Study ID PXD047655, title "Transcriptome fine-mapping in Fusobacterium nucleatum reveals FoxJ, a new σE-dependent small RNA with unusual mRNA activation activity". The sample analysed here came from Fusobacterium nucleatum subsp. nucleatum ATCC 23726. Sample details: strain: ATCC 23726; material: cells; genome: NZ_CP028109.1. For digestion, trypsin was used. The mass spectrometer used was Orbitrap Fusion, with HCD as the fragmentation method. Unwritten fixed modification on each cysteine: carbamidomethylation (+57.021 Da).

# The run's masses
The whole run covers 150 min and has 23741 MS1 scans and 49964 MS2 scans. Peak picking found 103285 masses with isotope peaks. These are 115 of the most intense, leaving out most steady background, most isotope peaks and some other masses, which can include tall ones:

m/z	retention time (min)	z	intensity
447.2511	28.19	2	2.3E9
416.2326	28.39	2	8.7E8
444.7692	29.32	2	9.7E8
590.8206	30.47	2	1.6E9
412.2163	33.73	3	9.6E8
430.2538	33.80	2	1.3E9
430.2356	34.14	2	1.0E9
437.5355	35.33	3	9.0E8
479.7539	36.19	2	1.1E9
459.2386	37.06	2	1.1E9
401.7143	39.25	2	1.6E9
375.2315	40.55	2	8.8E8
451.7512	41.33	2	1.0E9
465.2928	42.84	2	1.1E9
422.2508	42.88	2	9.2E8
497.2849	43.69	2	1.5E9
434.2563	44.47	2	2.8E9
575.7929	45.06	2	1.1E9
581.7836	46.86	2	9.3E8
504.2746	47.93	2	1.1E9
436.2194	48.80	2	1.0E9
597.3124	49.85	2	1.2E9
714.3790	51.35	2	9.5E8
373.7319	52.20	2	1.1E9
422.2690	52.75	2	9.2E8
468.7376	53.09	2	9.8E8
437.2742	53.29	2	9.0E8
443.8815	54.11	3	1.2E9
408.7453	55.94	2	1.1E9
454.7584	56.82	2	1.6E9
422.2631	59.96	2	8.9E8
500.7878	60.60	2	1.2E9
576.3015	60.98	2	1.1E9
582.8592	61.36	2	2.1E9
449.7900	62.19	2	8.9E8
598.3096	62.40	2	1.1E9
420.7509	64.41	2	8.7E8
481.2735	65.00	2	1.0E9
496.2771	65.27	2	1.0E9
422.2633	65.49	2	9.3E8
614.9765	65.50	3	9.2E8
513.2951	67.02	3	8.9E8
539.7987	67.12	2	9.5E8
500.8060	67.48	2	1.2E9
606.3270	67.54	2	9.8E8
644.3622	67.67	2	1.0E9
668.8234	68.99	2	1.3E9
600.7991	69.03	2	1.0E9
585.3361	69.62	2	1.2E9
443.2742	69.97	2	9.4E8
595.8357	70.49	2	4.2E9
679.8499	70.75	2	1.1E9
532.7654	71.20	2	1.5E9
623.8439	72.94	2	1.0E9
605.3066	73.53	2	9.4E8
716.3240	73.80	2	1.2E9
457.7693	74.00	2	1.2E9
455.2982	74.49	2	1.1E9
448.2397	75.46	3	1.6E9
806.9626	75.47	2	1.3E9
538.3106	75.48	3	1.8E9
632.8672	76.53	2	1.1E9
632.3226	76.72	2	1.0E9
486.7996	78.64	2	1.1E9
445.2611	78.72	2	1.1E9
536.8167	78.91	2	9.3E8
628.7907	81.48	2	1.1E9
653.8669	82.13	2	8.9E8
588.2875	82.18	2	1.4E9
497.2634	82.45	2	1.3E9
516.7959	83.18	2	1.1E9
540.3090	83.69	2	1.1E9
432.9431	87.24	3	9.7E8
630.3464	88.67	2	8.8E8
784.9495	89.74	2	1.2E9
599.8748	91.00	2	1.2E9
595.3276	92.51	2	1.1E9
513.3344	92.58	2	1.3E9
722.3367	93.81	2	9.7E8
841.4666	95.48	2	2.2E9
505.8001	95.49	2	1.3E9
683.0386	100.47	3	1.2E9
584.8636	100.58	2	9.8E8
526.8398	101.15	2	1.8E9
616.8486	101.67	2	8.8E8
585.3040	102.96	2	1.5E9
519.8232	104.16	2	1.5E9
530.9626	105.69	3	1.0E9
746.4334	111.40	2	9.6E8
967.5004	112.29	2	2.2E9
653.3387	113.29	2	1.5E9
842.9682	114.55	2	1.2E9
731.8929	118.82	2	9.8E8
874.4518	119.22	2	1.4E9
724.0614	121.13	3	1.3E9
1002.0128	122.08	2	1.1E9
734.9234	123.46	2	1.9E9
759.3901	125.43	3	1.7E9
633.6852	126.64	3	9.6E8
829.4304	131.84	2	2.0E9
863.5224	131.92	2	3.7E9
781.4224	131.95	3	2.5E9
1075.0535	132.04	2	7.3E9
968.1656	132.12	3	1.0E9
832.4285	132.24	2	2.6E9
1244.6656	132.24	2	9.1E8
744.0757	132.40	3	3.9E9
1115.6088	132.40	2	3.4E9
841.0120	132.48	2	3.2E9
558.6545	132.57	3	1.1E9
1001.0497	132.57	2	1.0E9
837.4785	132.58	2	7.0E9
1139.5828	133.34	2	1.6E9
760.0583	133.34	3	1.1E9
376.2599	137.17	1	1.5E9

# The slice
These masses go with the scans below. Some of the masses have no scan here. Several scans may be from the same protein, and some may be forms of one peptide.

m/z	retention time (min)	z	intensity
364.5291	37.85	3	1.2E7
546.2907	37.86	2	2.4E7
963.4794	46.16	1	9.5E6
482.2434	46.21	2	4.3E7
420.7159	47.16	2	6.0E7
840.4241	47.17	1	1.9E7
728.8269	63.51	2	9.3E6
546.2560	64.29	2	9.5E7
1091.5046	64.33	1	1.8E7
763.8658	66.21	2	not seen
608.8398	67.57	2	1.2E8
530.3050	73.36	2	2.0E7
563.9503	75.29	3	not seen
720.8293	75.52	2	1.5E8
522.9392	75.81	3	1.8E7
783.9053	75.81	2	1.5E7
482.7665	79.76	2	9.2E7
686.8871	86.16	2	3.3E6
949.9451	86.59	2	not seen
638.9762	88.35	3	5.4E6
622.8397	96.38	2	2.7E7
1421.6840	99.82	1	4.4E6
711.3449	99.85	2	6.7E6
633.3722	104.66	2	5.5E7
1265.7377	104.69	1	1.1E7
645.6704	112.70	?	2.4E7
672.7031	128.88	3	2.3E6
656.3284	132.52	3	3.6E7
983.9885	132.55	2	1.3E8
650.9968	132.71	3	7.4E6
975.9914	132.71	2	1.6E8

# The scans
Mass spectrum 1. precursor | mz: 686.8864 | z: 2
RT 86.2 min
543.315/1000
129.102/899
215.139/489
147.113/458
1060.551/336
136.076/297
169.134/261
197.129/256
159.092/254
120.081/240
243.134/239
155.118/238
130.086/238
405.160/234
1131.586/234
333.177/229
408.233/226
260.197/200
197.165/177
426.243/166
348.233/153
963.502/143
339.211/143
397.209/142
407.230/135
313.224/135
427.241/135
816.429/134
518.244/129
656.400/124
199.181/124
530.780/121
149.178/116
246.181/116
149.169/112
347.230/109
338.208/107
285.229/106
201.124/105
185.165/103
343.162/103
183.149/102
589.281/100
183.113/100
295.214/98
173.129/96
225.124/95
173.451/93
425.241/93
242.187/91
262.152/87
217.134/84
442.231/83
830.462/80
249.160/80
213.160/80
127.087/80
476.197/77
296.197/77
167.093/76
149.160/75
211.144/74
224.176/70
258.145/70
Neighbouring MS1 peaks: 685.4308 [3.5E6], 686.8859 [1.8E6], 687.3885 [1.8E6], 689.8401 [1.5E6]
Peak labels: {"147.11": "y1", "333.18": "y3", "543.32": "y5", "656.40": "y6", "816.43": "y7", "963.50": "y8", "1060.55": "y9", "530.78": "y9²⁺", "1131.59": "y10", "242.19": "b2", "313.22": "b3", "830.46": "b7", "129.10": "y1-H2O", "130.09": "y1-NH3", "258.15": "y2-H2O", "224.18": "b2-H2O", "295.21": "b3-H2O", "296.20": "b3-NH3", "285.23": "a3", "397.21": "int PIGE", "405.16": "int PFC", "476.20": "int APFC", "518.24": "int PFCI", "120.08": "imm F"}
Leading candidate: KIAPFCIPIGEK
Probability correct: 0.99
Could also be: n/a

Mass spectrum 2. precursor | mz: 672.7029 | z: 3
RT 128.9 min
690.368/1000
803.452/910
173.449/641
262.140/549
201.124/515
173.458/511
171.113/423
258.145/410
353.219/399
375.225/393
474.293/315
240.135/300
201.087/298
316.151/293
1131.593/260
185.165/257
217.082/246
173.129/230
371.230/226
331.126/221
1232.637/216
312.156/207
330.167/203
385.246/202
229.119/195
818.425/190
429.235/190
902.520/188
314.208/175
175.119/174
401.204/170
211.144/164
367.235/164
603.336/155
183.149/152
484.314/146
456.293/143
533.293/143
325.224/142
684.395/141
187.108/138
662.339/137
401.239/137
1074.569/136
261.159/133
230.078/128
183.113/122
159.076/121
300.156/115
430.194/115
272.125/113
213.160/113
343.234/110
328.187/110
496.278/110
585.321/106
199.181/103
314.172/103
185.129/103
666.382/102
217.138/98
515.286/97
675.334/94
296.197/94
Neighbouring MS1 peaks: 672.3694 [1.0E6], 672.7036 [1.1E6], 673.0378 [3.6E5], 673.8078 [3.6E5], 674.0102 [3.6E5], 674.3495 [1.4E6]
Peak labels: {"262.14": "y2", "375.23": "y3", "474.29": "y4", "603.34": "y5", "690.37": "y6", "803.45": "y7", "902.52": "y8", "1074.57": "y10", "1131.59": "y11", "1232.64": "y12", "171.11": "b2", "258.15": "b3", "371.23": "b4", "484.31": "b5", "684.40": "b7", "585.32": "y5-H2O", "240.14": "b3-H2O", "353.22": "b4-H2O", "666.38": "b7-H2O", "343.23": "a4", "159.08": "int TG", "173.13": "int SL-CO", "183.11": "int SL-H2O", "185.13": "int IA", "185.17": "int VL-CO", "187.11": "int VS", "201.09": "int AE", "201.12": "int SL", "213.16": "int VL", "217.08": "int SE", "229.12": "int EV", "230.08": "int GGD", "272.13": "int GDV", "296.20": "int SLI-H2O", "300.16": "int AEV", "312.16": "int EVT-H2O", "314.17": "int IAE", "314.21": "int SLI", "316.15": "int SEV", "328.19": "int DVL", "330.17": "int EVT", "331.13": "int TGGD", "385.25": "int SLIA", "401.20": "int AEVT", "429.24": "int VLSE"}
Leading candidate: AVSLIAEVTGGDVLSEVIDK as its M+1 isotope
Probability correct: 0.90
Could also be: n/a

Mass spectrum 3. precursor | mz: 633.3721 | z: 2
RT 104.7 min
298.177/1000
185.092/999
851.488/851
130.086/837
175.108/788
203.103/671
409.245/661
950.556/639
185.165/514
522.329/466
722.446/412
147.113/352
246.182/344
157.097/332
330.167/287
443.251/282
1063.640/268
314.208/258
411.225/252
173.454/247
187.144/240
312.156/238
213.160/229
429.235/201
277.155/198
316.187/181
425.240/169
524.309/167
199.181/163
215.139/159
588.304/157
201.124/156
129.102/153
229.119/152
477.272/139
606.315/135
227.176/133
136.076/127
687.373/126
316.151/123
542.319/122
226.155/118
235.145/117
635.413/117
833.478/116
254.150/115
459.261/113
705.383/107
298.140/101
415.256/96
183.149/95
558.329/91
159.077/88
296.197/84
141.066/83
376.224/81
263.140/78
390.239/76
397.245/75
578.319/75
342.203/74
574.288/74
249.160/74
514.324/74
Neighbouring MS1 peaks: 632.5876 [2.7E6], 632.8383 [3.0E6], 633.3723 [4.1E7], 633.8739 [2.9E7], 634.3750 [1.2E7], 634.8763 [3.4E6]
Peak labels: {"147.11": "y1", "246.18": "y2", "409.25": "y3", "522.33": "y4", "635.41": "y5", "722.45": "y6", "851.49": "y7", "950.56": "y8", "1063.64": "y9", "203.10": "b2", "316.19": "b3", "415.26": "b4", "129.10": "y1-H2O", "130.09": "y1-NH3", "833.48": "y7-H2O", "185.09": "b2-H2O", "298.18": "b3-H2O", "397.25": "b4-H2O", "175.11": "a2", "185.17": "int LV-CO", "187.14": "int TL-CO", "199.18": "int IL-CO", "201.12": "int SI", "213.16": "int LV", "215.14": "int TL", "227.18": "int IL", "229.12": "int VE", "235.15": "int YV-CO", "249.16": "int LY-CO", "263.14": "int YV", "277.16": "int LY", "296.20": "int TLV-H2O", "298.14": "int VES-H2O", "312.16": "int ESI-H2O", "314.21": "int TLV", "316.15": "int VES", "330.17": "int ESI", "342.20": "int LVE", "376.22": "int LYV", "390.24": "int ILY", "429.24": "int LVES", "443.25": "int TLVE", "477.27": "int SILY", "136.08": "imm Y"}
Leading candidate: TTLVESILYVK
Probability correct: 0.99
Could also be: n/a

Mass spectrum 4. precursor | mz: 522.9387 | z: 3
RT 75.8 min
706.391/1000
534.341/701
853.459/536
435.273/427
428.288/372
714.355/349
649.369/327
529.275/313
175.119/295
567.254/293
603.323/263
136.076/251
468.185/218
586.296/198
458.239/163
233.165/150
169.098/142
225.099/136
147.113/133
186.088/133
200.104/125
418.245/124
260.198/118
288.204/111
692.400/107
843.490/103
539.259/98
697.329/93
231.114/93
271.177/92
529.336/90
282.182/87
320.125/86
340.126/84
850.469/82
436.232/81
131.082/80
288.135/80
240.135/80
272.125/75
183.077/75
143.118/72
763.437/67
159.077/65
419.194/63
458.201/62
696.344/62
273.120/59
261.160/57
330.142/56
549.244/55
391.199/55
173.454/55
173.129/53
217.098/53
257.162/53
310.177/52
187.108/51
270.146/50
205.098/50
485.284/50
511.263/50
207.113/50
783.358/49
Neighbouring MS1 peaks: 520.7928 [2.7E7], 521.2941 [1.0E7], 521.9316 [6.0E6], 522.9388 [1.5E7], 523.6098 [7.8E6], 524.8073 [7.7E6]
Peak labels: {"175.12": "y1", "288.20": "y2", "435.27": "y3", "534.34": "y4", "649.37": "y5", "706.39": "y6", "853.46": "y7", "257.16": "b2", "458.24": "b5", "529.28": "b6", "586.30": "b7", "714.36": "b8", "271.18": "y2-NH3", "418.25": "y3-NH3", "240.14": "b2-NH3", "511.26": "b6-H2O", "696.34": "b8-H2O", "697.33": "b8-NH3", "186.09": "int GQ", "205.10": "int FG", "233.17": "int FI-CO", "261.16": "int FI", "272.13": "int GDV", "273.12": "int QSG", "320.13": "int FGD", "330.14": "int QSGG", "419.19": "int FGDV"}
Leading candidate: KQSGGAGQFGDVFIR
Probability correct: 0.99
Could also be: n/a

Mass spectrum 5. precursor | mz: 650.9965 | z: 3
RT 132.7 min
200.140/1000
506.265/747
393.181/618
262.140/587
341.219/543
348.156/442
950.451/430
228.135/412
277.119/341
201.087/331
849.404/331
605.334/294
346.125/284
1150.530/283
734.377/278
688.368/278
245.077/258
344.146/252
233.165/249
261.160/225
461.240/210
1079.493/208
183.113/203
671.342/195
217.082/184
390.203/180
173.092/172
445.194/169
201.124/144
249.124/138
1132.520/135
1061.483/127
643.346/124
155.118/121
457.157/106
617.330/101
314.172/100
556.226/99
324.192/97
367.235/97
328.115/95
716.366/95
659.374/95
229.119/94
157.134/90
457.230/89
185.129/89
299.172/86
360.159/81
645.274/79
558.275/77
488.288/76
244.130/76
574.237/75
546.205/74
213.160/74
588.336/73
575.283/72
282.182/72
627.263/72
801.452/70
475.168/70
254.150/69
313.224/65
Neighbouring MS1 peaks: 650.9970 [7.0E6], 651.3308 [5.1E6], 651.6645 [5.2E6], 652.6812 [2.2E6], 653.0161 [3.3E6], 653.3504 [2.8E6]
Peak labels: {"262.14": "y2", "393.18": "y3", "506.27": "y4", "605.33": "y5", "734.38": "y6", "849.40": "y7", "950.45": "y8", "1079.49": "y9", "1150.53": "y10", "228.14": "b2", "341.22": "b3", "488.29": "b4", "617.33": "b5", "688.37": "b6", "801.45": "b7", "244.13": "y2-H2O", "716.37": "y6-H2O", "1061.48": "y9-H2O", "1132.52": "y10-H2O", "324.19": "b3-NH3", "671.34": "b6-NH3", "200.14": "a2", "313.22": "a3", "157.13": "int AI-CO", "173.09": "int EA-CO", "185.13": "int AI", "201.09": "int EA", "201.12": "int EV-CO", "213.16": "int VL", "217.08": "int TD", "229.12": "int EV", "233.17": "int LF-CO", "245.08": "int DE", "249.12": "int FE-CO", "261.16": "int LF", "277.12": "int FE", "314.17": "int EAI", "328.12": "int ETD-H2O", "344.15": "int DEV", "346.13": "int ETD", "348.16": "int FEA", "360.16": "int LMD", "390.20": "int LFE", "445.19": "int TDEV", "457.23": "int DEVL", "461.24": "int LFEA", "475.17": "int ETDE"}
Leading candidate: NLLFEAIAETDEVLMDK
Probability correct: 0.99
Could also be: n/a

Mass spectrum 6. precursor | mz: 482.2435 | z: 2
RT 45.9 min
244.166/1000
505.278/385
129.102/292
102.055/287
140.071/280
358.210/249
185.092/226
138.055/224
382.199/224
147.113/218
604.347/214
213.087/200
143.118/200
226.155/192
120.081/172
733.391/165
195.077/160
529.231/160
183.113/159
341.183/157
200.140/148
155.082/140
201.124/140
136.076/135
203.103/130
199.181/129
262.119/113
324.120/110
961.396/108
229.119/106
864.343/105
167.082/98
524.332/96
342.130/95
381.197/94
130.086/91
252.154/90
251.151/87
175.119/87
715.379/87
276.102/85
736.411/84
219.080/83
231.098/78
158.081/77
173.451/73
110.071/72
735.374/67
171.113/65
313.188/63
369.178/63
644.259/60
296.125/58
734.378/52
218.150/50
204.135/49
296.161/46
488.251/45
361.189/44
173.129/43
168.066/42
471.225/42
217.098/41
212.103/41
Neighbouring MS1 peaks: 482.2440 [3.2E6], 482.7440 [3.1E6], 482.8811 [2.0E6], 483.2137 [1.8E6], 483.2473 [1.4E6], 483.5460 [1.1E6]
Peak labels: {"147.11": "y1", "244.17": "y2", "358.21": "y3", "505.28": "y4", "604.35": "y5", "733.39": "y6", "231.10": "b2", "129.10": "y1-H2O", "130.09": "y1-NH3", "226.16": "y2-H2O", "341.18": "y3-NH3", "488.25": "y4-NH3", "715.38": "y6-H2O", "213.09": "b2-H2O", "342.13": "b3-H2O", "102.06": "a1", "203.10": "a2", "201.12": "int EV-CO", "212.10": "int NP", "229.12": "int EV", "262.12": "int FN", "361.19": "int VFN", "120.08": "imm F"}
Leading candidate: ETEVFNPK
Probability correct: 0.99
Could also be: n/a
Probably co-isolated: AM(ox)GLPPGYDGHCR/3 at m/z 482.88, with y1 175.12, b2 219.08, b3 276.10, y4 529.23, y5 644.26, y7 864.34, y8 961.40

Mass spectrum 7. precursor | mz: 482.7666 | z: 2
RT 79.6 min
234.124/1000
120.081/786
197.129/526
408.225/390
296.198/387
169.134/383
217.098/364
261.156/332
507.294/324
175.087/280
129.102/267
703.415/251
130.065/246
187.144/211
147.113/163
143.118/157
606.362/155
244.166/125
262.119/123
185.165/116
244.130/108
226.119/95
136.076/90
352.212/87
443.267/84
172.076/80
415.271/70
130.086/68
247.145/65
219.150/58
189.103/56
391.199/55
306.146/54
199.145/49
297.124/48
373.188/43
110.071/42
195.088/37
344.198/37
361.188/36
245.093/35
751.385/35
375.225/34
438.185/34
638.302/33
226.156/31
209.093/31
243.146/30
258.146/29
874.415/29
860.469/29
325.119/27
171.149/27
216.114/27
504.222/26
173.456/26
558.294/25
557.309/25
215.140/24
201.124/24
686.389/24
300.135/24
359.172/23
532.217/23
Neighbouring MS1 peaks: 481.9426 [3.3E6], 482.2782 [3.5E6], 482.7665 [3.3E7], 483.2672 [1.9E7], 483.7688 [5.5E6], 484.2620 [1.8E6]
Peak labels: {"147.11": "y1", "261.16": "y2", "408.23": "y3", "507.29": "y4", "606.36": "y5", "703.42": "y6", "352.21": "y6²⁺", "262.12": "b2", "359.17": "b3", "557.31": "b5", "129.10": "y1-H2O", "130.09": "y1-NH3", "243.15": "y2-H2O", "244.13": "y2-NH3", "391.20": "y3-NH3", "686.39": "y6-NH3", "245.09": "b2-NH3", "234.12": "a2", "169.13": "int PV-CO", "171.15": "int VV-CO", "197.13": "int PV", "199.15": "int VV", "219.15": "int VF-CO", "247.15": "int VF", "296.20": "int PVV", "344.20": "int FPV", "361.19": "int VFN", "443.27": "int FPVV", "120.08": "imm F"}
Leading candidate: NFPVVFNK
Probability correct: 0.99
Could also be: n/a

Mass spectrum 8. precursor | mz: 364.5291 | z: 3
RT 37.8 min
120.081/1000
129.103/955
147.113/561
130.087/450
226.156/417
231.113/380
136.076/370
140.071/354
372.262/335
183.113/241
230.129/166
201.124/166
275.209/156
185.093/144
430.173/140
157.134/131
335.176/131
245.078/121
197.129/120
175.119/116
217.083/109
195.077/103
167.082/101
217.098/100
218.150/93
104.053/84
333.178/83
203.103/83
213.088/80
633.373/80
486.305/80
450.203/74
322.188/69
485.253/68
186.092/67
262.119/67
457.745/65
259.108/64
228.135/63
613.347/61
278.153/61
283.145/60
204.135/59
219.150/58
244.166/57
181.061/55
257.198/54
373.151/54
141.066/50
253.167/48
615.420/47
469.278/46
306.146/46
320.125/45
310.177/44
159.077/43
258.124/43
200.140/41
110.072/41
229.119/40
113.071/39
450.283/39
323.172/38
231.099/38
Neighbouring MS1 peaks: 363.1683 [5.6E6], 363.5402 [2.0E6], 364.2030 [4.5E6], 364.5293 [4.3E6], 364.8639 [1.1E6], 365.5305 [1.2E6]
Compared with scan 6, this peptide measures about 128.09 Da heavier. The peaks in common include scan 6's b2 and y1. Moved by the same mass: scan 6's y2 to 372.26 (y3 here), y3 to 486.31 (y4 here), y4 to 633.37 (y5 here).
Peak labels: {"147.11": "y1", "275.21": "y2", "372.26": "y3", "486.31": "y4", "633.37": "y5", "231.10": "b2", "129.10": "y1-H2O", "130.09": "y1-NH3", "257.20": "y2-H2O", "469.28": "y4-NH3", "213.09": "b2-H2O", "203.10": "a2", "120.08": "imm F"}
Leading candidate: ETEVFNPKK
Probability correct: 0.99
Could also be: n/a

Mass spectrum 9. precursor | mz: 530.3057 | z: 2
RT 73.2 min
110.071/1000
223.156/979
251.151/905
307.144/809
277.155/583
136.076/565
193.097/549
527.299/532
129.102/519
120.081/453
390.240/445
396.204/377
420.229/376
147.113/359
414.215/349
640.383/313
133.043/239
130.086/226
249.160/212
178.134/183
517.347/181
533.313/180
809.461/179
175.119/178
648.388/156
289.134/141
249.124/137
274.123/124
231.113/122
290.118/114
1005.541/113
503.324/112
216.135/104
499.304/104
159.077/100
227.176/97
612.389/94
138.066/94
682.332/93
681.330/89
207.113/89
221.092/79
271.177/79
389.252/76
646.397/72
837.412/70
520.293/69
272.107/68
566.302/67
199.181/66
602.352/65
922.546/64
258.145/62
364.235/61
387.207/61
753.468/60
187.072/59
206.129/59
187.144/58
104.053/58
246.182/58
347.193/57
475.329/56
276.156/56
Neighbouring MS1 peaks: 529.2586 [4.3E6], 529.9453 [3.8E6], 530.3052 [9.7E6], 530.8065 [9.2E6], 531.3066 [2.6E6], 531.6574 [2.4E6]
Peak labels: {"147.11": "y1", "307.14": "y2", "420.23": "y3", "533.31": "y4", "646.40": "y5", "809.46": "y6", "922.55": "y7", "251.15": "b2", "414.22": "b3", "527.30": "b4", "640.38": "b5", "753.47": "b6", "129.10": "y1-H2O", "130.09": "y1-NH3", "289.13": "y2-H2O", "290.12": "y2-NH3", "396.20": "b3-H2O", "223.16": "a2", "499.30": "a4", "612.39": "a5", "199.18": "int II-CO", "227.18": "int II", "249.16": "int LY-CO", "274.12": "int LC", "277.16": "int LY", "387.21": "int ILC", "390.24": "int LYI", "503.32": "int LYII", "110.07": "imm H", "133.04": "imm C(cam)", "136.08": "imm Y"}
Leading candidate: HLYIILCK
Probability correct: 0.99
Could also be: n/a

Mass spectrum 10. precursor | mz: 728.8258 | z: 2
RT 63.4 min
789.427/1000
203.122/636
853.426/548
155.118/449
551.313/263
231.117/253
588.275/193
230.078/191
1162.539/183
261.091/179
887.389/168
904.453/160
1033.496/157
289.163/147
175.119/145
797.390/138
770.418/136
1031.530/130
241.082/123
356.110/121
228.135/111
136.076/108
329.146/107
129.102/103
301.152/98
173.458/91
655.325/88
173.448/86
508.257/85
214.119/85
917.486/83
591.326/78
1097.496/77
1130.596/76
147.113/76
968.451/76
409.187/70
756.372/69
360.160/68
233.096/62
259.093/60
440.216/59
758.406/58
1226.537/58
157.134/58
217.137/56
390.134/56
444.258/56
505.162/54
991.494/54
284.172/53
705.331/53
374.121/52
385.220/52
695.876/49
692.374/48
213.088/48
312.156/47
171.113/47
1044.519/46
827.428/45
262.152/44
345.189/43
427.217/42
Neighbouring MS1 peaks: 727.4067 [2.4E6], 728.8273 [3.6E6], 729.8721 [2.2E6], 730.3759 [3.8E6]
Peak labels: {"175.12": "y1", "262.15": "y2", "409.19": "y3", "508.26": "y4", "655.33": "y5", "756.37": "y6", "853.43": "y7", "427.22": "y7²⁺", "968.45": "y8", "1097.50": "y9", "1226.54": "y10", "231.12": "b2", "360.16": "b3", "345.19": "y3-CH4SO", "444.26": "y4-CH4SO", "591.33": "y5-CH4SO", "692.37": "y6-CH4SO", "789.43": "y7-CH4SO", "904.45": "y8-CH4SO", "1033.50": "y9-CH4SO", "1162.54": "y10-CH4SO", "203.12": "a2", "356.11": "int EED-H2O", "374.12": "int EED", "390.13": "int MEE", "505.16": "int MEED"}
Leading candidate: VMEEDPTFVM(ox)SR
Probability correct: 0.99
Could also be: n/a

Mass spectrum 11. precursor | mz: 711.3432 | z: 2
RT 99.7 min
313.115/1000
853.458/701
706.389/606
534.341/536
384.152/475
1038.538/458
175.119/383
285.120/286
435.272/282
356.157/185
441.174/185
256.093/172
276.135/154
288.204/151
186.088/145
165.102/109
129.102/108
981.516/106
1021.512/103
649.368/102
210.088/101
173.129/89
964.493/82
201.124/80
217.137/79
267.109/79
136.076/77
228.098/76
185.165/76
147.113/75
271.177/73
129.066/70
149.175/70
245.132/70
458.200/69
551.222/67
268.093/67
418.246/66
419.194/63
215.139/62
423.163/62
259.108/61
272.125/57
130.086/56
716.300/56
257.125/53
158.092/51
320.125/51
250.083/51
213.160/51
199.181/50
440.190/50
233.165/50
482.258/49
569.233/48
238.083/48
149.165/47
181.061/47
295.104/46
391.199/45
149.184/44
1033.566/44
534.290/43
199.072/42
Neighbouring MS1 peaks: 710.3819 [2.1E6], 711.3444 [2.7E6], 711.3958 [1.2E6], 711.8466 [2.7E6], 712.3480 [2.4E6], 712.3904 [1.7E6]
Relative to scan 4, the neutral mass is about 145.12 Da lighter. Recurring here: scan 4's y1, y2, y3, y4, y5, y6 and y7. Shifted by that mass: that scan's b5 to 313.12 (b4 here), b6 to 384.15 (b5 here), b7 to 441.17 (b6 here), b8 to 569.23 (b7 here).
Peak labels: {"175.12": "y1", "288.20": "y2", "435.27": "y3", "534.34": "y4", "649.37": "y5", "706.39": "y6", "853.46": "y7", "981.52": "y8", "1038.54": "y9", "199.07": "b2", "256.09": "b3", "313.12": "b4", "384.15": "b5", "441.17": "b6", "569.23": "b7", "716.30": "b8", "158.09": "y1-NH3", "271.18": "y2-NH3", "418.25": "y3-NH3", "964.49": "y8-NH3", "482.26": "y8-H2O²⁺", "1021.51": "y9-NH3", "181.06": "b2-H2O", "238.08": "b3-H2O", "295.10": "b4-H2O", "423.16": "b6-H2O", "551.22": "b7-H2O", "228.10": "a3", "285.12": "a4", "356.16": "a5", "129.07": "int GA", "186.09": "int GQ", "257.13": "int AGQ", "272.13": "int GDV", "276.14": "int QF", "320.13": "int FGD", "419.19": "int FGDV"}
Leading candidate: (pyro)-QSGGAGQFGDVFIR
Probability correct: 0.99
Could also be: n/a

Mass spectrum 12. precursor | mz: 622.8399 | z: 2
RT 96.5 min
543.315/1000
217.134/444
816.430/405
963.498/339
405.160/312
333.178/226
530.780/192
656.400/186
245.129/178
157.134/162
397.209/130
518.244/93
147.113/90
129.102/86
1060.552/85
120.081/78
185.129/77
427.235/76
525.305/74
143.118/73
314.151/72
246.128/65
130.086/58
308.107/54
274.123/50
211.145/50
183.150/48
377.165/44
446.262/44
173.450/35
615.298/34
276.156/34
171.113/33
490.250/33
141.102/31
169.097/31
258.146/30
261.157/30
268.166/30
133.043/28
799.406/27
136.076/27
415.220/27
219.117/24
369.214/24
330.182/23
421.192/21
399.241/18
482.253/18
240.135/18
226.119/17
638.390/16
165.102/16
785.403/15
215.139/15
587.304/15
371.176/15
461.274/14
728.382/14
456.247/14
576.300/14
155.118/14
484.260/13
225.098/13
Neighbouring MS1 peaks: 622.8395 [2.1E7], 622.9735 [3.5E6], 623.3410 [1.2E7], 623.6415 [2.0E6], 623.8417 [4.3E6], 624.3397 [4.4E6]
Against scan 1, this peptide measures about 128.09 Da lighter. Recurring here: that scan's y1, y3, y5, y6, y7, y8, y9 and y9²⁺. Moved by the same mass: scan 1's b3 to 185.13 (b2 here).
Peak labels: {"147.11": "y1", "276.16": "y2", "333.18": "y3", "446.26": "y4", "543.32": "y5", "656.40": "y6", "816.43": "y7", "963.50": "y8", "482.25": "y8²⁺", "1060.55": "y9", "530.78": "y9²⁺", "185.13": "b2", "129.10": "y1-H2O", "130.09": "y1-NH3", "258.15": "y2-H2O", "525.31": "y5-H2O", "638.39": "y6-H2O", "157.13": "a2", "141.10": "int AP-CO", "143.12": "int IG-CO", "169.10": "int AP", "171.11": "int IG", "183.15": "int IP-CO", "211.15": "int IP", "217.13": "int PF-CO", "245.13": "int PF", "246.13": "int CI-CO", "268.17": "int PIG", "274.12": "int CI", "308.11": "int FC", "371.18": "int CIP", "397.21": "int PIGE", "405.16": "int PFC", "421.19": "int FCI", "484.26": "int CIPI", "518.24": "int PFCI", "615.30": "int PFCIP", "728.38": "int PFCIPI", "120.08": "imm F", "133.04": "imm C(cam)"}
Leading candidate: IAPFCIPIGEK
Probability correct: 0.99
Could also be: n/a

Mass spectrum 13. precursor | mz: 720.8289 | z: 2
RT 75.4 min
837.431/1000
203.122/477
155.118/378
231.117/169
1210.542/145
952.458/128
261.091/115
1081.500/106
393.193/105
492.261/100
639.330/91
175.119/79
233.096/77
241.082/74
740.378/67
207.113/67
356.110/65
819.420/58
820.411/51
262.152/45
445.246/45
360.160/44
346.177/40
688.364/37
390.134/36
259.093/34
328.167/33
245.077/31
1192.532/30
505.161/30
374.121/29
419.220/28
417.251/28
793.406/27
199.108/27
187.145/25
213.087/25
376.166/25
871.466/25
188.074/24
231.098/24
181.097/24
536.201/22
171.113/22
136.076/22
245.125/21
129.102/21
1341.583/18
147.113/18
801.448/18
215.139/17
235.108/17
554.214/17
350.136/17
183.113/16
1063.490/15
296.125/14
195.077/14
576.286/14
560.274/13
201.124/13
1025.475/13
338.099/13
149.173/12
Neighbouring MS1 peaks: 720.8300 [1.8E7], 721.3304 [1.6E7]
Relative to scan 10, the neutral mass is about 15.99 Da lighter. Shared peaks include scan 10's b2, b3, y1 and y2. Moved by the same mass: scan 10's y3 to 393.19, y4 to 492.26, y5 to 639.33, y6 to 740.38, y7 to 837.43.
Peak labels: {"175.12": "y1", "262.15": "y2", "393.19": "y3", "492.26": "y4", "639.33": "y5", "740.38": "y6", "837.43": "y7", "419.22": "y7²⁺", "952.46": "y8", "1081.50": "y9", "1210.54": "y10", "1341.58": "y11", "231.12": "b2", "360.16": "b3", "245.13": "y2-NH3", "376.17": "y3-NH3", "819.42": "y7-H2O", "820.41": "y7-NH3", "1063.49": "y9-H2O", "1192.53": "y10-H2O", "203.12": "a2", "171.11": "int PT-CO", "181.10": "int PT-H2O", "199.11": "int PT", "213.09": "int DP", "231.10": "int EE-CO", "233.10": "int ME-CO", "241.08": "int EE-H2O", "245.08": "int ED", "259.09": "int EE", "261.09": "int ME", "328.17": "int PTF-H2O", "346.18": "int PTF", "356.11": "int EED-H2O", "374.12": "int EED", "390.13": "int MEE", "445.25": "int PTFV", "505.16": "int MEED", "576.29": "int PTFVM"}
Leading candidate: VMEEDPTFVMSR
Probability correct: 0.99
Could also be: n/a

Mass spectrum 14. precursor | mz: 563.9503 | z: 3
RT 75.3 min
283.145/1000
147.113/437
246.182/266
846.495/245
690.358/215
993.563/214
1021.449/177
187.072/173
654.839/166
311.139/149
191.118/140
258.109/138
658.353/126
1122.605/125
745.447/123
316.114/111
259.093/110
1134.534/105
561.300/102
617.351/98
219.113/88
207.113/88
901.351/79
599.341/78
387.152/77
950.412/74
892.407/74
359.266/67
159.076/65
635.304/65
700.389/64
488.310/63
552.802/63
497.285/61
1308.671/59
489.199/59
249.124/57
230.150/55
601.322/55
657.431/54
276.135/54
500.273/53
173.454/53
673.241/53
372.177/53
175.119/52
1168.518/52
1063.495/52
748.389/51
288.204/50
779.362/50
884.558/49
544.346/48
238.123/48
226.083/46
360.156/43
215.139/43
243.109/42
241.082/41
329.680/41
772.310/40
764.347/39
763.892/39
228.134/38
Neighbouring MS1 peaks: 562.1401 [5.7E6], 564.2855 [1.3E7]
Peak labels: {"147.11": "y1", "246.18": "y2", "359.27": "y3", "488.31": "y4", "617.35": "y5", "745.45": "y6", "846.50": "y7", "993.56": "y8", "497.29": "y8²⁺", "1122.61": "y9", "1308.67": "y11", "654.84": "y11²⁺", "690.36": "y12²⁺", "763.89": "y13²⁺", "311.14": "b2", "599.34": "y5-H2O", "552.80": "y9-H2O²⁺", "283.15": "a2", "159.08": "int GE-CO", "187.07": "int GE", "191.12": "int FA-CO", "219.11": "int FA", "230.15": "int TK", "241.08": "int EE-H2O", "249.12": "int FT", "258.11": "int AGE", "259.09": "int EE", "276.14": "int FAG", "316.11": "int GEE", "372.18": "int EEI", "387.15": "int AGEE", "500.27": "int KEEI"}
Leading candidate: YFAGEEFTKEEIVK
Probability correct: 0.99
Could also be: n/a

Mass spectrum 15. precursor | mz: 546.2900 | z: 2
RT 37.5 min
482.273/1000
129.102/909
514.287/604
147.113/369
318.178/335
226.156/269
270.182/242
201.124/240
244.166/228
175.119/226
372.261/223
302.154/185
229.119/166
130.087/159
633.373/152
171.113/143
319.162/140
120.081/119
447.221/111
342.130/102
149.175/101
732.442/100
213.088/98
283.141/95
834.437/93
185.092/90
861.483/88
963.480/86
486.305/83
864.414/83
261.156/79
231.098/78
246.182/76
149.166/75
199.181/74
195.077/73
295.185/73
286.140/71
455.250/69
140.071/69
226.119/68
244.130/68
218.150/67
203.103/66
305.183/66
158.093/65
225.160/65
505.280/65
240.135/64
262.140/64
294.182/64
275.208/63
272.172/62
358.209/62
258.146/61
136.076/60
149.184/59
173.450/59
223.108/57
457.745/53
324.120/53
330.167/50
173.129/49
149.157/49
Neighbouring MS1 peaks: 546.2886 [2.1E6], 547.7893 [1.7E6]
The same neutral mass as scan 8, at another charge and at about the same time. Shared peaks include scan 8's b2, y1, y2, y3, y4 and y5.
Peak labels: {"147.11": "y1", "275.21": "y2", "372.26": "y3", "486.31": "y4", "633.37": "y5", "732.44": "y6", "861.48": "y7", "231.10": "b2", "129.10": "y1-H2O", "130.09": "y1-NH3", "358.21": "y6-NH3²⁺", "213.09": "b2-H2O", "342.13": "b3-H2O", "203.10": "a2", "120.08": "imm F"}
Leading candidate: ETEVFNPKK
Probability correct: 0.90
Could also be: n/a

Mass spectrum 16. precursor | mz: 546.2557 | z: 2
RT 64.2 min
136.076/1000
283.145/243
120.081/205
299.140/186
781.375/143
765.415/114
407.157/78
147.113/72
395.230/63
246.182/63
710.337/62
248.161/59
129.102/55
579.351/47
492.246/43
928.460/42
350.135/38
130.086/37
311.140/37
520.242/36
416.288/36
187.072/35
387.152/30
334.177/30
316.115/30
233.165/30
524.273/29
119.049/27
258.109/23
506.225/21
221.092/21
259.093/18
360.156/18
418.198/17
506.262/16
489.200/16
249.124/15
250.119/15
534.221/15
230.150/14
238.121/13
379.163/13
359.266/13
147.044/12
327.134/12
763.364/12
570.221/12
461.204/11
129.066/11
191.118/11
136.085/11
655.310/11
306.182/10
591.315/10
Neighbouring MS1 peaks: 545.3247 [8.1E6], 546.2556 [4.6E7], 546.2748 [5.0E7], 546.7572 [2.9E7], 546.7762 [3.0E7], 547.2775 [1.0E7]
Relative to scan 14, the neutral mass is about 598.33 Da lighter. Shared peaks include scan 14's b2 and y1. Shifted by that mass: that scan's y7 to 248.16 (y2 here), y8 to 395.23 (y3 here), y9 to 524.27 (y4 here), y11 to 710.34 (y6 here).
Peak labels: {"147.11": "y1", "248.16": "y2", "395.23": "y3", "524.27": "y4", "710.34": "y6", "781.38": "y7", "311.14": "b2", "129.10": "y1-H2O", "130.09": "y1-NH3", "230.15": "y2-H2O", "506.26": "y4-H2O", "763.36": "y7-H2O", "283.15": "a2", "129.07": "int AG", "187.07": "int GE", "249.12": "int FT", "258.11": "int AGE", "259.09": "int EE", "316.12": "int GEE", "387.15": "int AGEE", "120.08": "imm F", "136.08": "imm Y"}
Leading candidate: YFAGEEFTK
Probability correct: 0.99
Could also be: n/a
Probably co-isolated: YYGEYGIVK/2 at m/z 546.27, with y2 246.18, b2 327.13, y3 359.27, y4 416.29, y5 579.35, y7 765.42

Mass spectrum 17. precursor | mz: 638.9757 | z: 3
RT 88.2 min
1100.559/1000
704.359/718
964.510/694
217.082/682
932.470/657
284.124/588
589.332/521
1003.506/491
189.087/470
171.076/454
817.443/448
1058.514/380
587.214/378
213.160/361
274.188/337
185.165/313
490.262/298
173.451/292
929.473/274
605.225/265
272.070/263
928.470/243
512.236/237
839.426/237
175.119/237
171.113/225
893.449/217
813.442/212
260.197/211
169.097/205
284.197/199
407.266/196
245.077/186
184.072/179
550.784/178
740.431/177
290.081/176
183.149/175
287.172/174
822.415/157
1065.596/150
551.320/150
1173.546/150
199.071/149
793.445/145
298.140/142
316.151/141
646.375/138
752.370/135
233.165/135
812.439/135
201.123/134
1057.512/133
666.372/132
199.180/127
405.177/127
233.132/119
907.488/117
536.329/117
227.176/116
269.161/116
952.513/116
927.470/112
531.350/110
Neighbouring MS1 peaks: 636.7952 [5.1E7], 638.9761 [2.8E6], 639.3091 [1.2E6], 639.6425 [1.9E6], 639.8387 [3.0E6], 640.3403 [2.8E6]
Peak labels: {"175.12": "y1", "274.19": "y2", "490.26": "y4", "589.33": "y5", "704.36": "y6", "817.44": "y7", "932.47": "y8", "1003.51": "y9", "1100.56": "y10", "550.78": "y10²⁺", "290.08": "b2", "605.23": "b5", "272.07": "b2-H2O", "587.21": "b5-H2O", "284.12": "int PAD", "298.14": "int VDT-H2O", "316.15": "int VDT", "512.24": "int PADID"}
Leading candidate: ECVDTPIPADIDVSEVR
Probability correct: 0.99
Could also be: n/a

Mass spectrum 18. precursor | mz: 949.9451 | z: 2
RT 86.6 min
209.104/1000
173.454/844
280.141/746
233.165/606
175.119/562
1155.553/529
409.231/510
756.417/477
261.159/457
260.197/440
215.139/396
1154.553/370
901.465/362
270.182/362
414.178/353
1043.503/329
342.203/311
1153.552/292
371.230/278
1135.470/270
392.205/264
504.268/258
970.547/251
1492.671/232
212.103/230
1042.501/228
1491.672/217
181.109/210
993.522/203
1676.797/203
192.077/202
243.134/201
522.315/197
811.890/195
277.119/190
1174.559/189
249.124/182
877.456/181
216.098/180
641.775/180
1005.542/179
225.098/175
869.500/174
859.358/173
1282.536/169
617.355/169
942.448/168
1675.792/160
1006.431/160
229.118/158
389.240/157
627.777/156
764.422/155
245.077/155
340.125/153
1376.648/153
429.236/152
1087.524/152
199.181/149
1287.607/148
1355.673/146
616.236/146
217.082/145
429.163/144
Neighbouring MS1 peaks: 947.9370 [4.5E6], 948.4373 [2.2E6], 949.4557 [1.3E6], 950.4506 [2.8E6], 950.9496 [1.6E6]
Peak labels: {"260.20": "y2", "389.24": "y3", "504.27": "y4", "617.36": "y5", "764.42": "y6", "1155.55": "y9", "811.89": "y13²⁺", "277.12": "b2", "414.18": "b3", "616.24": "b5", "859.36": "b7", "1006.43": "b8", "1135.47": "b9", "1282.54": "b10", "641.78": "b10²⁺", "371.23": "y3-H2O", "249.12": "a2", "340.13": "int HSD"}
Leading candidate: FEHSDKDFEFIDEIK
Probability correct: 0.99
Could also be: n/a
Probably co-isolated: AHAIDCM(ox)DTISFLPHR/2 at m/z 950.45, with y1 175.12, b2 209.10, b3 280.14, y3 409.23, y4 522.32, y6 756.42, y7 869.50, y8 970.55, b13 1491.67

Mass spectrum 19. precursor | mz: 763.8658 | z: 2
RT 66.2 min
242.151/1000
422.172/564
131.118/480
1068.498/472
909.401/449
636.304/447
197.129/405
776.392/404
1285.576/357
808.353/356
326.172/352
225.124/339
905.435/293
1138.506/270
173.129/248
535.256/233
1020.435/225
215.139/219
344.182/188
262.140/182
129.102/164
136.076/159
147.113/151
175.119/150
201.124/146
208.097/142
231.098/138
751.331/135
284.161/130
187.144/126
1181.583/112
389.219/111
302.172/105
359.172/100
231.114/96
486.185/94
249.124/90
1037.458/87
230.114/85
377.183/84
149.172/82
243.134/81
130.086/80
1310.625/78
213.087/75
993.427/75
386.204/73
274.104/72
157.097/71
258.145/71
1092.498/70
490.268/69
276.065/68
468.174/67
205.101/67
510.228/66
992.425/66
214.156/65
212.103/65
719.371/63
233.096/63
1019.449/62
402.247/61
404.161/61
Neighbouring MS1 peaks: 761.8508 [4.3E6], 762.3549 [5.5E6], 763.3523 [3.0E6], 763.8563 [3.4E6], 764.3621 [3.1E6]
Peak labels: {"147.11": "y1", "262.14": "y2", "422.17": "y3", "535.26": "y4", "636.30": "y5", "751.33": "y6", "808.35": "y7", "909.40": "y8", "1037.46": "y9", "1138.51": "y10", "1285.58": "y11", "242.15": "b2", "389.22": "b3", "490.27": "b4", "719.37": "b6", "776.39": "b7", "129.10": "y1-H2O", "130.09": "y1-NH3", "404.16": "y3-H2O", "1019.45": "y9-H2O", "1020.44": "y9-NH3", "510.23": "y9-H2O²⁺", "225.12": "b2-NH3", "214.16": "a2", "212.10": "int TQ-H2O", "230.11": "int TQ", "231.11": "int FT-H2O", "249.12": "int FT", "274.10": "int TGD", "276.07": "int CD", "359.17": "int QFT-H2O", "377.18": "int QFT"}
Leading candidate: LQFTQTGDTLCDK
Probability correct: 0.99
Could also be: n/a
Probably co-isolated: ITEIYEGTSEVQR/2 at m/z 762.88, with y1 175.12, b2 215.14, b3 344.18, y3 402.25, y8 905.44, y9 1068.50, y10 1181.58, y11 1310.63

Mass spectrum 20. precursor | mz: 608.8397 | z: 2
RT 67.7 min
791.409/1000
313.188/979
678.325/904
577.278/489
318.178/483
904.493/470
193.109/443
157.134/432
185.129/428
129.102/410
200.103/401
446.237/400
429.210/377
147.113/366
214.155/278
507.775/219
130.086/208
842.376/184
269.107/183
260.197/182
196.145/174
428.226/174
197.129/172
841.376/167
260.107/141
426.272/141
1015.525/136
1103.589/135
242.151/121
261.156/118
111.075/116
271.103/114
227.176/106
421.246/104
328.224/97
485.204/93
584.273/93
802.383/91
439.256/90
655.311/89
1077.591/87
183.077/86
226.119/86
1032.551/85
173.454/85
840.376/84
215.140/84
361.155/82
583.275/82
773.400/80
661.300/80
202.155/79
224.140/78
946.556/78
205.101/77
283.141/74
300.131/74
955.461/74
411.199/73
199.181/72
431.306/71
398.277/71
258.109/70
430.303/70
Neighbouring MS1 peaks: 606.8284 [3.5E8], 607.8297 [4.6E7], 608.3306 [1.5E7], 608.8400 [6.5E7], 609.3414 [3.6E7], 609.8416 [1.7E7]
Peak labels: {"147.11": "y1", "261.16": "y2", "318.18": "y3", "446.24": "y4", "577.28": "y5", "678.33": "y6", "791.41": "y7", "904.49": "y8", "1032.55": "y9", "1103.59": "y10", "185.13": "b2", "313.19": "b3", "426.27": "b4", "129.10": "y1-H2O", "130.09": "y1-NH3", "428.23": "y4-H2O", "429.21": "y4-NH3", "661.30": "y6-NH3", "773.40": "y7-H2O", "1015.53": "y9-NH3", "507.78": "y9-H2O²⁺", "157.13": "a2", "398.28": "a4", "197.13": "int IT-H2O", "199.18": "int II-CO", "200.10": "int AQ", "214.16": "int QI-CO", "215.14": "int IT", "227.18": "int II", "242.15": "int QI", "260.11": "int MQ", "300.13": "int QGN", "328.22": "int IIT", "361.16": "int TMQ"}
Leading candidate: IAQIITMQGNK
Probability correct: 0.50
Could also be: IAQILTMQGNK [0.50]
The I/L forms fit the peaks equally well.

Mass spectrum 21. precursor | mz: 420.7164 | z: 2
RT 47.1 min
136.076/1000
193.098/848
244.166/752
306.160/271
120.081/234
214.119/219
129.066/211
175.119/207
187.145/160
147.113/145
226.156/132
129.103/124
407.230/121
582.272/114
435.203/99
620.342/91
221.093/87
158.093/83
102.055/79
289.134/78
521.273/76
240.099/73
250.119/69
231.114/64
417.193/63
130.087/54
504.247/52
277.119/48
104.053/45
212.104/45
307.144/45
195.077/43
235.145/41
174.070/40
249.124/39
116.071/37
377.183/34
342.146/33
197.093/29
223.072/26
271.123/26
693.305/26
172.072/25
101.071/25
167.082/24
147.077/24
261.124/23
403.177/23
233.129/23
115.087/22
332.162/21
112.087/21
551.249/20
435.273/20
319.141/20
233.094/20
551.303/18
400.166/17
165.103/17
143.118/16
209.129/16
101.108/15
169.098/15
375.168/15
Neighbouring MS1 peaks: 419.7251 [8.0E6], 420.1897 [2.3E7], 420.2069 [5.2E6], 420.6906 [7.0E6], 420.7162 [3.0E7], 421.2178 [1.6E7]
Peak labels: {"147.11": "y1", "244.17": "y2", "407.23": "y3", "521.27": "y4", "620.34": "y5", "221.09": "b2", "129.10": "y1-H2O", "130.09": "y1-NH3", "226.16": "y2-H2O", "504.25": "y4-NH3", "193.10": "a2", "214.12": "int VN", "233.13": "int YP-CO", "261.12": "int YP", "375.17": "int NYP", "377.18": "int YVN", "101.11": "imm K", "136.08": "imm Y"}
Leading candidate: GYVNYPK
Probability correct: 0.99
Could also be: n/a

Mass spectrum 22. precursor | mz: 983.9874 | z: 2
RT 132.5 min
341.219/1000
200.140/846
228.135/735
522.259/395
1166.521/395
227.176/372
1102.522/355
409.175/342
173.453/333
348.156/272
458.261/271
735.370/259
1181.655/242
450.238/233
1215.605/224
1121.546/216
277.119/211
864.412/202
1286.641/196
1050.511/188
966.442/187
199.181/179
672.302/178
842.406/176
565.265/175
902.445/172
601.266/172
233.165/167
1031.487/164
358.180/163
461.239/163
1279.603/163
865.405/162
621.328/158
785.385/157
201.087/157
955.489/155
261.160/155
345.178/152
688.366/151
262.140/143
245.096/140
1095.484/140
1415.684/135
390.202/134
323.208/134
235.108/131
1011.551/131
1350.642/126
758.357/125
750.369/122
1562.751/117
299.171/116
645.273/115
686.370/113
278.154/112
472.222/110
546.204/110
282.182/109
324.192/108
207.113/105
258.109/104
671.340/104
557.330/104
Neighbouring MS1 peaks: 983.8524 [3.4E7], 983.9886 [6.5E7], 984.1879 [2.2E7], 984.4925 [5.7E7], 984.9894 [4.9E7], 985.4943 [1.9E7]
Against scan 5, this peptide measures about 15.99 Da heavier. The peaks in common include scan 5's b2, b3, b6 and y2. Moved by the same mass: that scan's y3 to 409.18, y4 to 522.26, y5 to 621.33, y6 to 750.37, y7 to 865.41.
Peak labels: {"262.14": "y2", "409.18": "y3", "522.26": "y4", "621.33": "y5", "750.37": "y6", "865.41": "y7", "966.44": "y8", "1095.48": "y9", "1166.52": "y10", "1279.60": "y11", "1350.64": "y12", "228.14": "b2", "341.22": "b3", "688.37": "b6", "345.18": "y3-CH4SO", "458.26": "y4-CH4SO", "557.33": "y5-CH4SO", "686.37": "y6-CH4SO", "902.45": "y8-CH4SO", "1031.49": "y9-CH4SO", "1102.52": "y10-CH4SO", "1215.61": "y11-CH4SO", "1286.64": "y12-CH4SO", "1415.68": "y13-CH4SO", "1562.75": "y14-CH4SO", "323.21": "b3-H2O", "324.19": "b3-NH3", "671.34": "b6-NH3", "200.14": "a2", "201.09": "int EA", "233.17": "int LF-CO", "261.16": "int LF", "277.12": "int FE", "348.16": "int FEA", "390.20": "int LFE", "461.24": "int LFEA"}
Leading candidate: NLLFEAIAETDEVLM(ox)DK
Probability correct: 0.99
Could also be: n/a
Probably co-isolated: ILIPM(ox)INEAIGIYAEGIASVEGIDTAMK/3 at m/z 983.52, with b2 227.18, y2 278.15, y4 450.24, y5 565.27, y7 735.37, y8 864.41, b9 1011.55, y10 1050.51, y11 1121.55, b11 1181.66

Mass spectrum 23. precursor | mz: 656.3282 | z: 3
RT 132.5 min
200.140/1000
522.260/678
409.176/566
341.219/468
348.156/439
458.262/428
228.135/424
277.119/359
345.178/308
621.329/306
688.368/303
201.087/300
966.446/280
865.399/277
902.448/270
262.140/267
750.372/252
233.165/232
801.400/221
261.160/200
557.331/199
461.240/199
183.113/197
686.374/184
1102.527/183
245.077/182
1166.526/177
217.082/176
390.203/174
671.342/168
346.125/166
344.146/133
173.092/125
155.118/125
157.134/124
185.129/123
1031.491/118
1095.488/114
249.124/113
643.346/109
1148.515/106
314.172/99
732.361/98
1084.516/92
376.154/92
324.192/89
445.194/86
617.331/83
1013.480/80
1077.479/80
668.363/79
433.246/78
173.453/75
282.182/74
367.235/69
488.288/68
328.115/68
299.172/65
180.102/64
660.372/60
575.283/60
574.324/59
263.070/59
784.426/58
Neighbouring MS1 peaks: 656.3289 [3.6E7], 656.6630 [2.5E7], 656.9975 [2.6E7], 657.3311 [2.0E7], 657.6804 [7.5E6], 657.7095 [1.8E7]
The same neutral mass as scan 22, at another charge and at about the same time. The peaks in common include scan 22's y3, y4, y5, y6, y7, y8, y9 and y10.
Peak labels: {"262.14": "y2", "409.18": "y3", "522.26": "y4", "621.33": "y5", "750.37": "y6", "865.40": "y7", "966.45": "y8", "1095.49": "y9", "1166.53": "y10", "228.14": "b2", "341.22": "b3", "488.29": "b4", "617.33": "b5", "688.37": "b6", "345.18": "y3-CH4SO", "458.26": "y4-CH4SO", "557.33": "y5-CH4SO", "686.37": "y6-CH4SO", "732.36": "y6-H2O", "801.40": "y7-CH4SO", "902.45": "y8-CH4SO", "1031.49": "y9-CH4SO", "1077.48": "y9-H2O", "1102.53": "y10-CH4SO", "1148.52": "y10-H2O", "324.19": "b3-NH3", "671.34": "b6-NH3", "784.43": "b7-NH3", "200.14": "a2", "660.37": "a6", "157.13": "int AI-CO", "173.09": "int EA-CO", "185.13": "int AI", "201.09": "int EA", "217.08": "int TD", "233.17": "int LF-CO", "245.08": "int DE", "249.12": "int FE-CO", "261.16": "int LF", "263.07": "int M(ox)D", "277.12": "int FE", "314.17": "int EAI", "328.12": "int ETD-H2O", "344.15": "int DEV", "346.13": "int ETD", "348.16": "int FEA", "376.15": "int LM(ox)D", "390.20": "int LFE", "445.19": "int TDEV", "461.24": "int LFEA"}
Leading candidate: NLLFEAIAETDEVLM(ox)DK
Probability correct: 0.99
Could also be: n/a

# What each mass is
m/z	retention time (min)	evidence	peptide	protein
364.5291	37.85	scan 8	ETEVFNPKK	fusA
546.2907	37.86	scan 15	ETEVFNPKK	fusA
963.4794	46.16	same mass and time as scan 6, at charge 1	ETEVFNPK	fusA
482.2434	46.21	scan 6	ETEVFNPK	fusA
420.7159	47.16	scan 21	GYVNYPK	fusA
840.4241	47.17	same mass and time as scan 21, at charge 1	GYVNYPK	fusA
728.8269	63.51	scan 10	VMEEDPTFVM(ox)SR	fusA
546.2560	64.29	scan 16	YFAGEEFTK	fusA
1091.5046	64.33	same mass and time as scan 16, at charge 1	YFAGEEFTK	fusA
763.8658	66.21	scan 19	LQFTQTGDTLCDK	fusA
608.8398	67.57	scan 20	IAQIITMQGNK (I or L uncertain)	fusA
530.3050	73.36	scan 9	HLYIILCK	fusA
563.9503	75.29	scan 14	YFAGEEFTKEEIVK	fusA
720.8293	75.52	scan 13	VMEEDPTFVMSR	fusA
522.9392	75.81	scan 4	KQSGGAGQFGDVFIR	fusA
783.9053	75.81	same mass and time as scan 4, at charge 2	KQSGGAGQFGDVFIR	fusA
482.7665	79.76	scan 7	NFPVVFNK	fusA
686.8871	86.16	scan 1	KIAPFCIPIGEK	fusA
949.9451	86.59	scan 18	FEHSDKDFEFIDEIK	fusA
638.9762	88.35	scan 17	ECVDTPIPADIDVSEVR	fusA
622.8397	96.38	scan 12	IAPFCIPIGEK	fusA
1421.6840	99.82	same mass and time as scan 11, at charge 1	(pyro)-QSGGAGQFGDVFIR	fusA
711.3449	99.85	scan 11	(pyro)-QSGGAGQFGDVFIR	fusA
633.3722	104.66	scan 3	TTLVESILYVK	fusA
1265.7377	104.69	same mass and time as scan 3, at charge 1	TTLVESILYVK	fusA
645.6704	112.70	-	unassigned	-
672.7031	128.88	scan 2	AVSLIAEVTGGDVLSEVIDK as its M+1 isotope	a variant or close relative of pheT
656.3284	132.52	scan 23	NLLFEAIAETDEVLM(ox)DK	fusA
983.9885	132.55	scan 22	NLLFEAIAETDEVLM(ox)DK	fusA
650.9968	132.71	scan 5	NLLFEAIAETDEVLMDK	fusA
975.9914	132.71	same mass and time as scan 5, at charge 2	NLLFEAIAETDEVLMDK	fusA

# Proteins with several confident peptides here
- Scans 1, 3, 4, 5, 6, 7, 8, 9, 10, 11, 12, 13, 14, 15, 16, 17, 18, 19, 20, 21, 22 and 23: 18 peptides of Elongation factor G (fusA, D5REM4). These scans cover residues 25-35, 141-147, 159-170, 191-238, 335-343, 349-359, 377-397, 427-438, 454-461 and 495-524 of its 690 residues.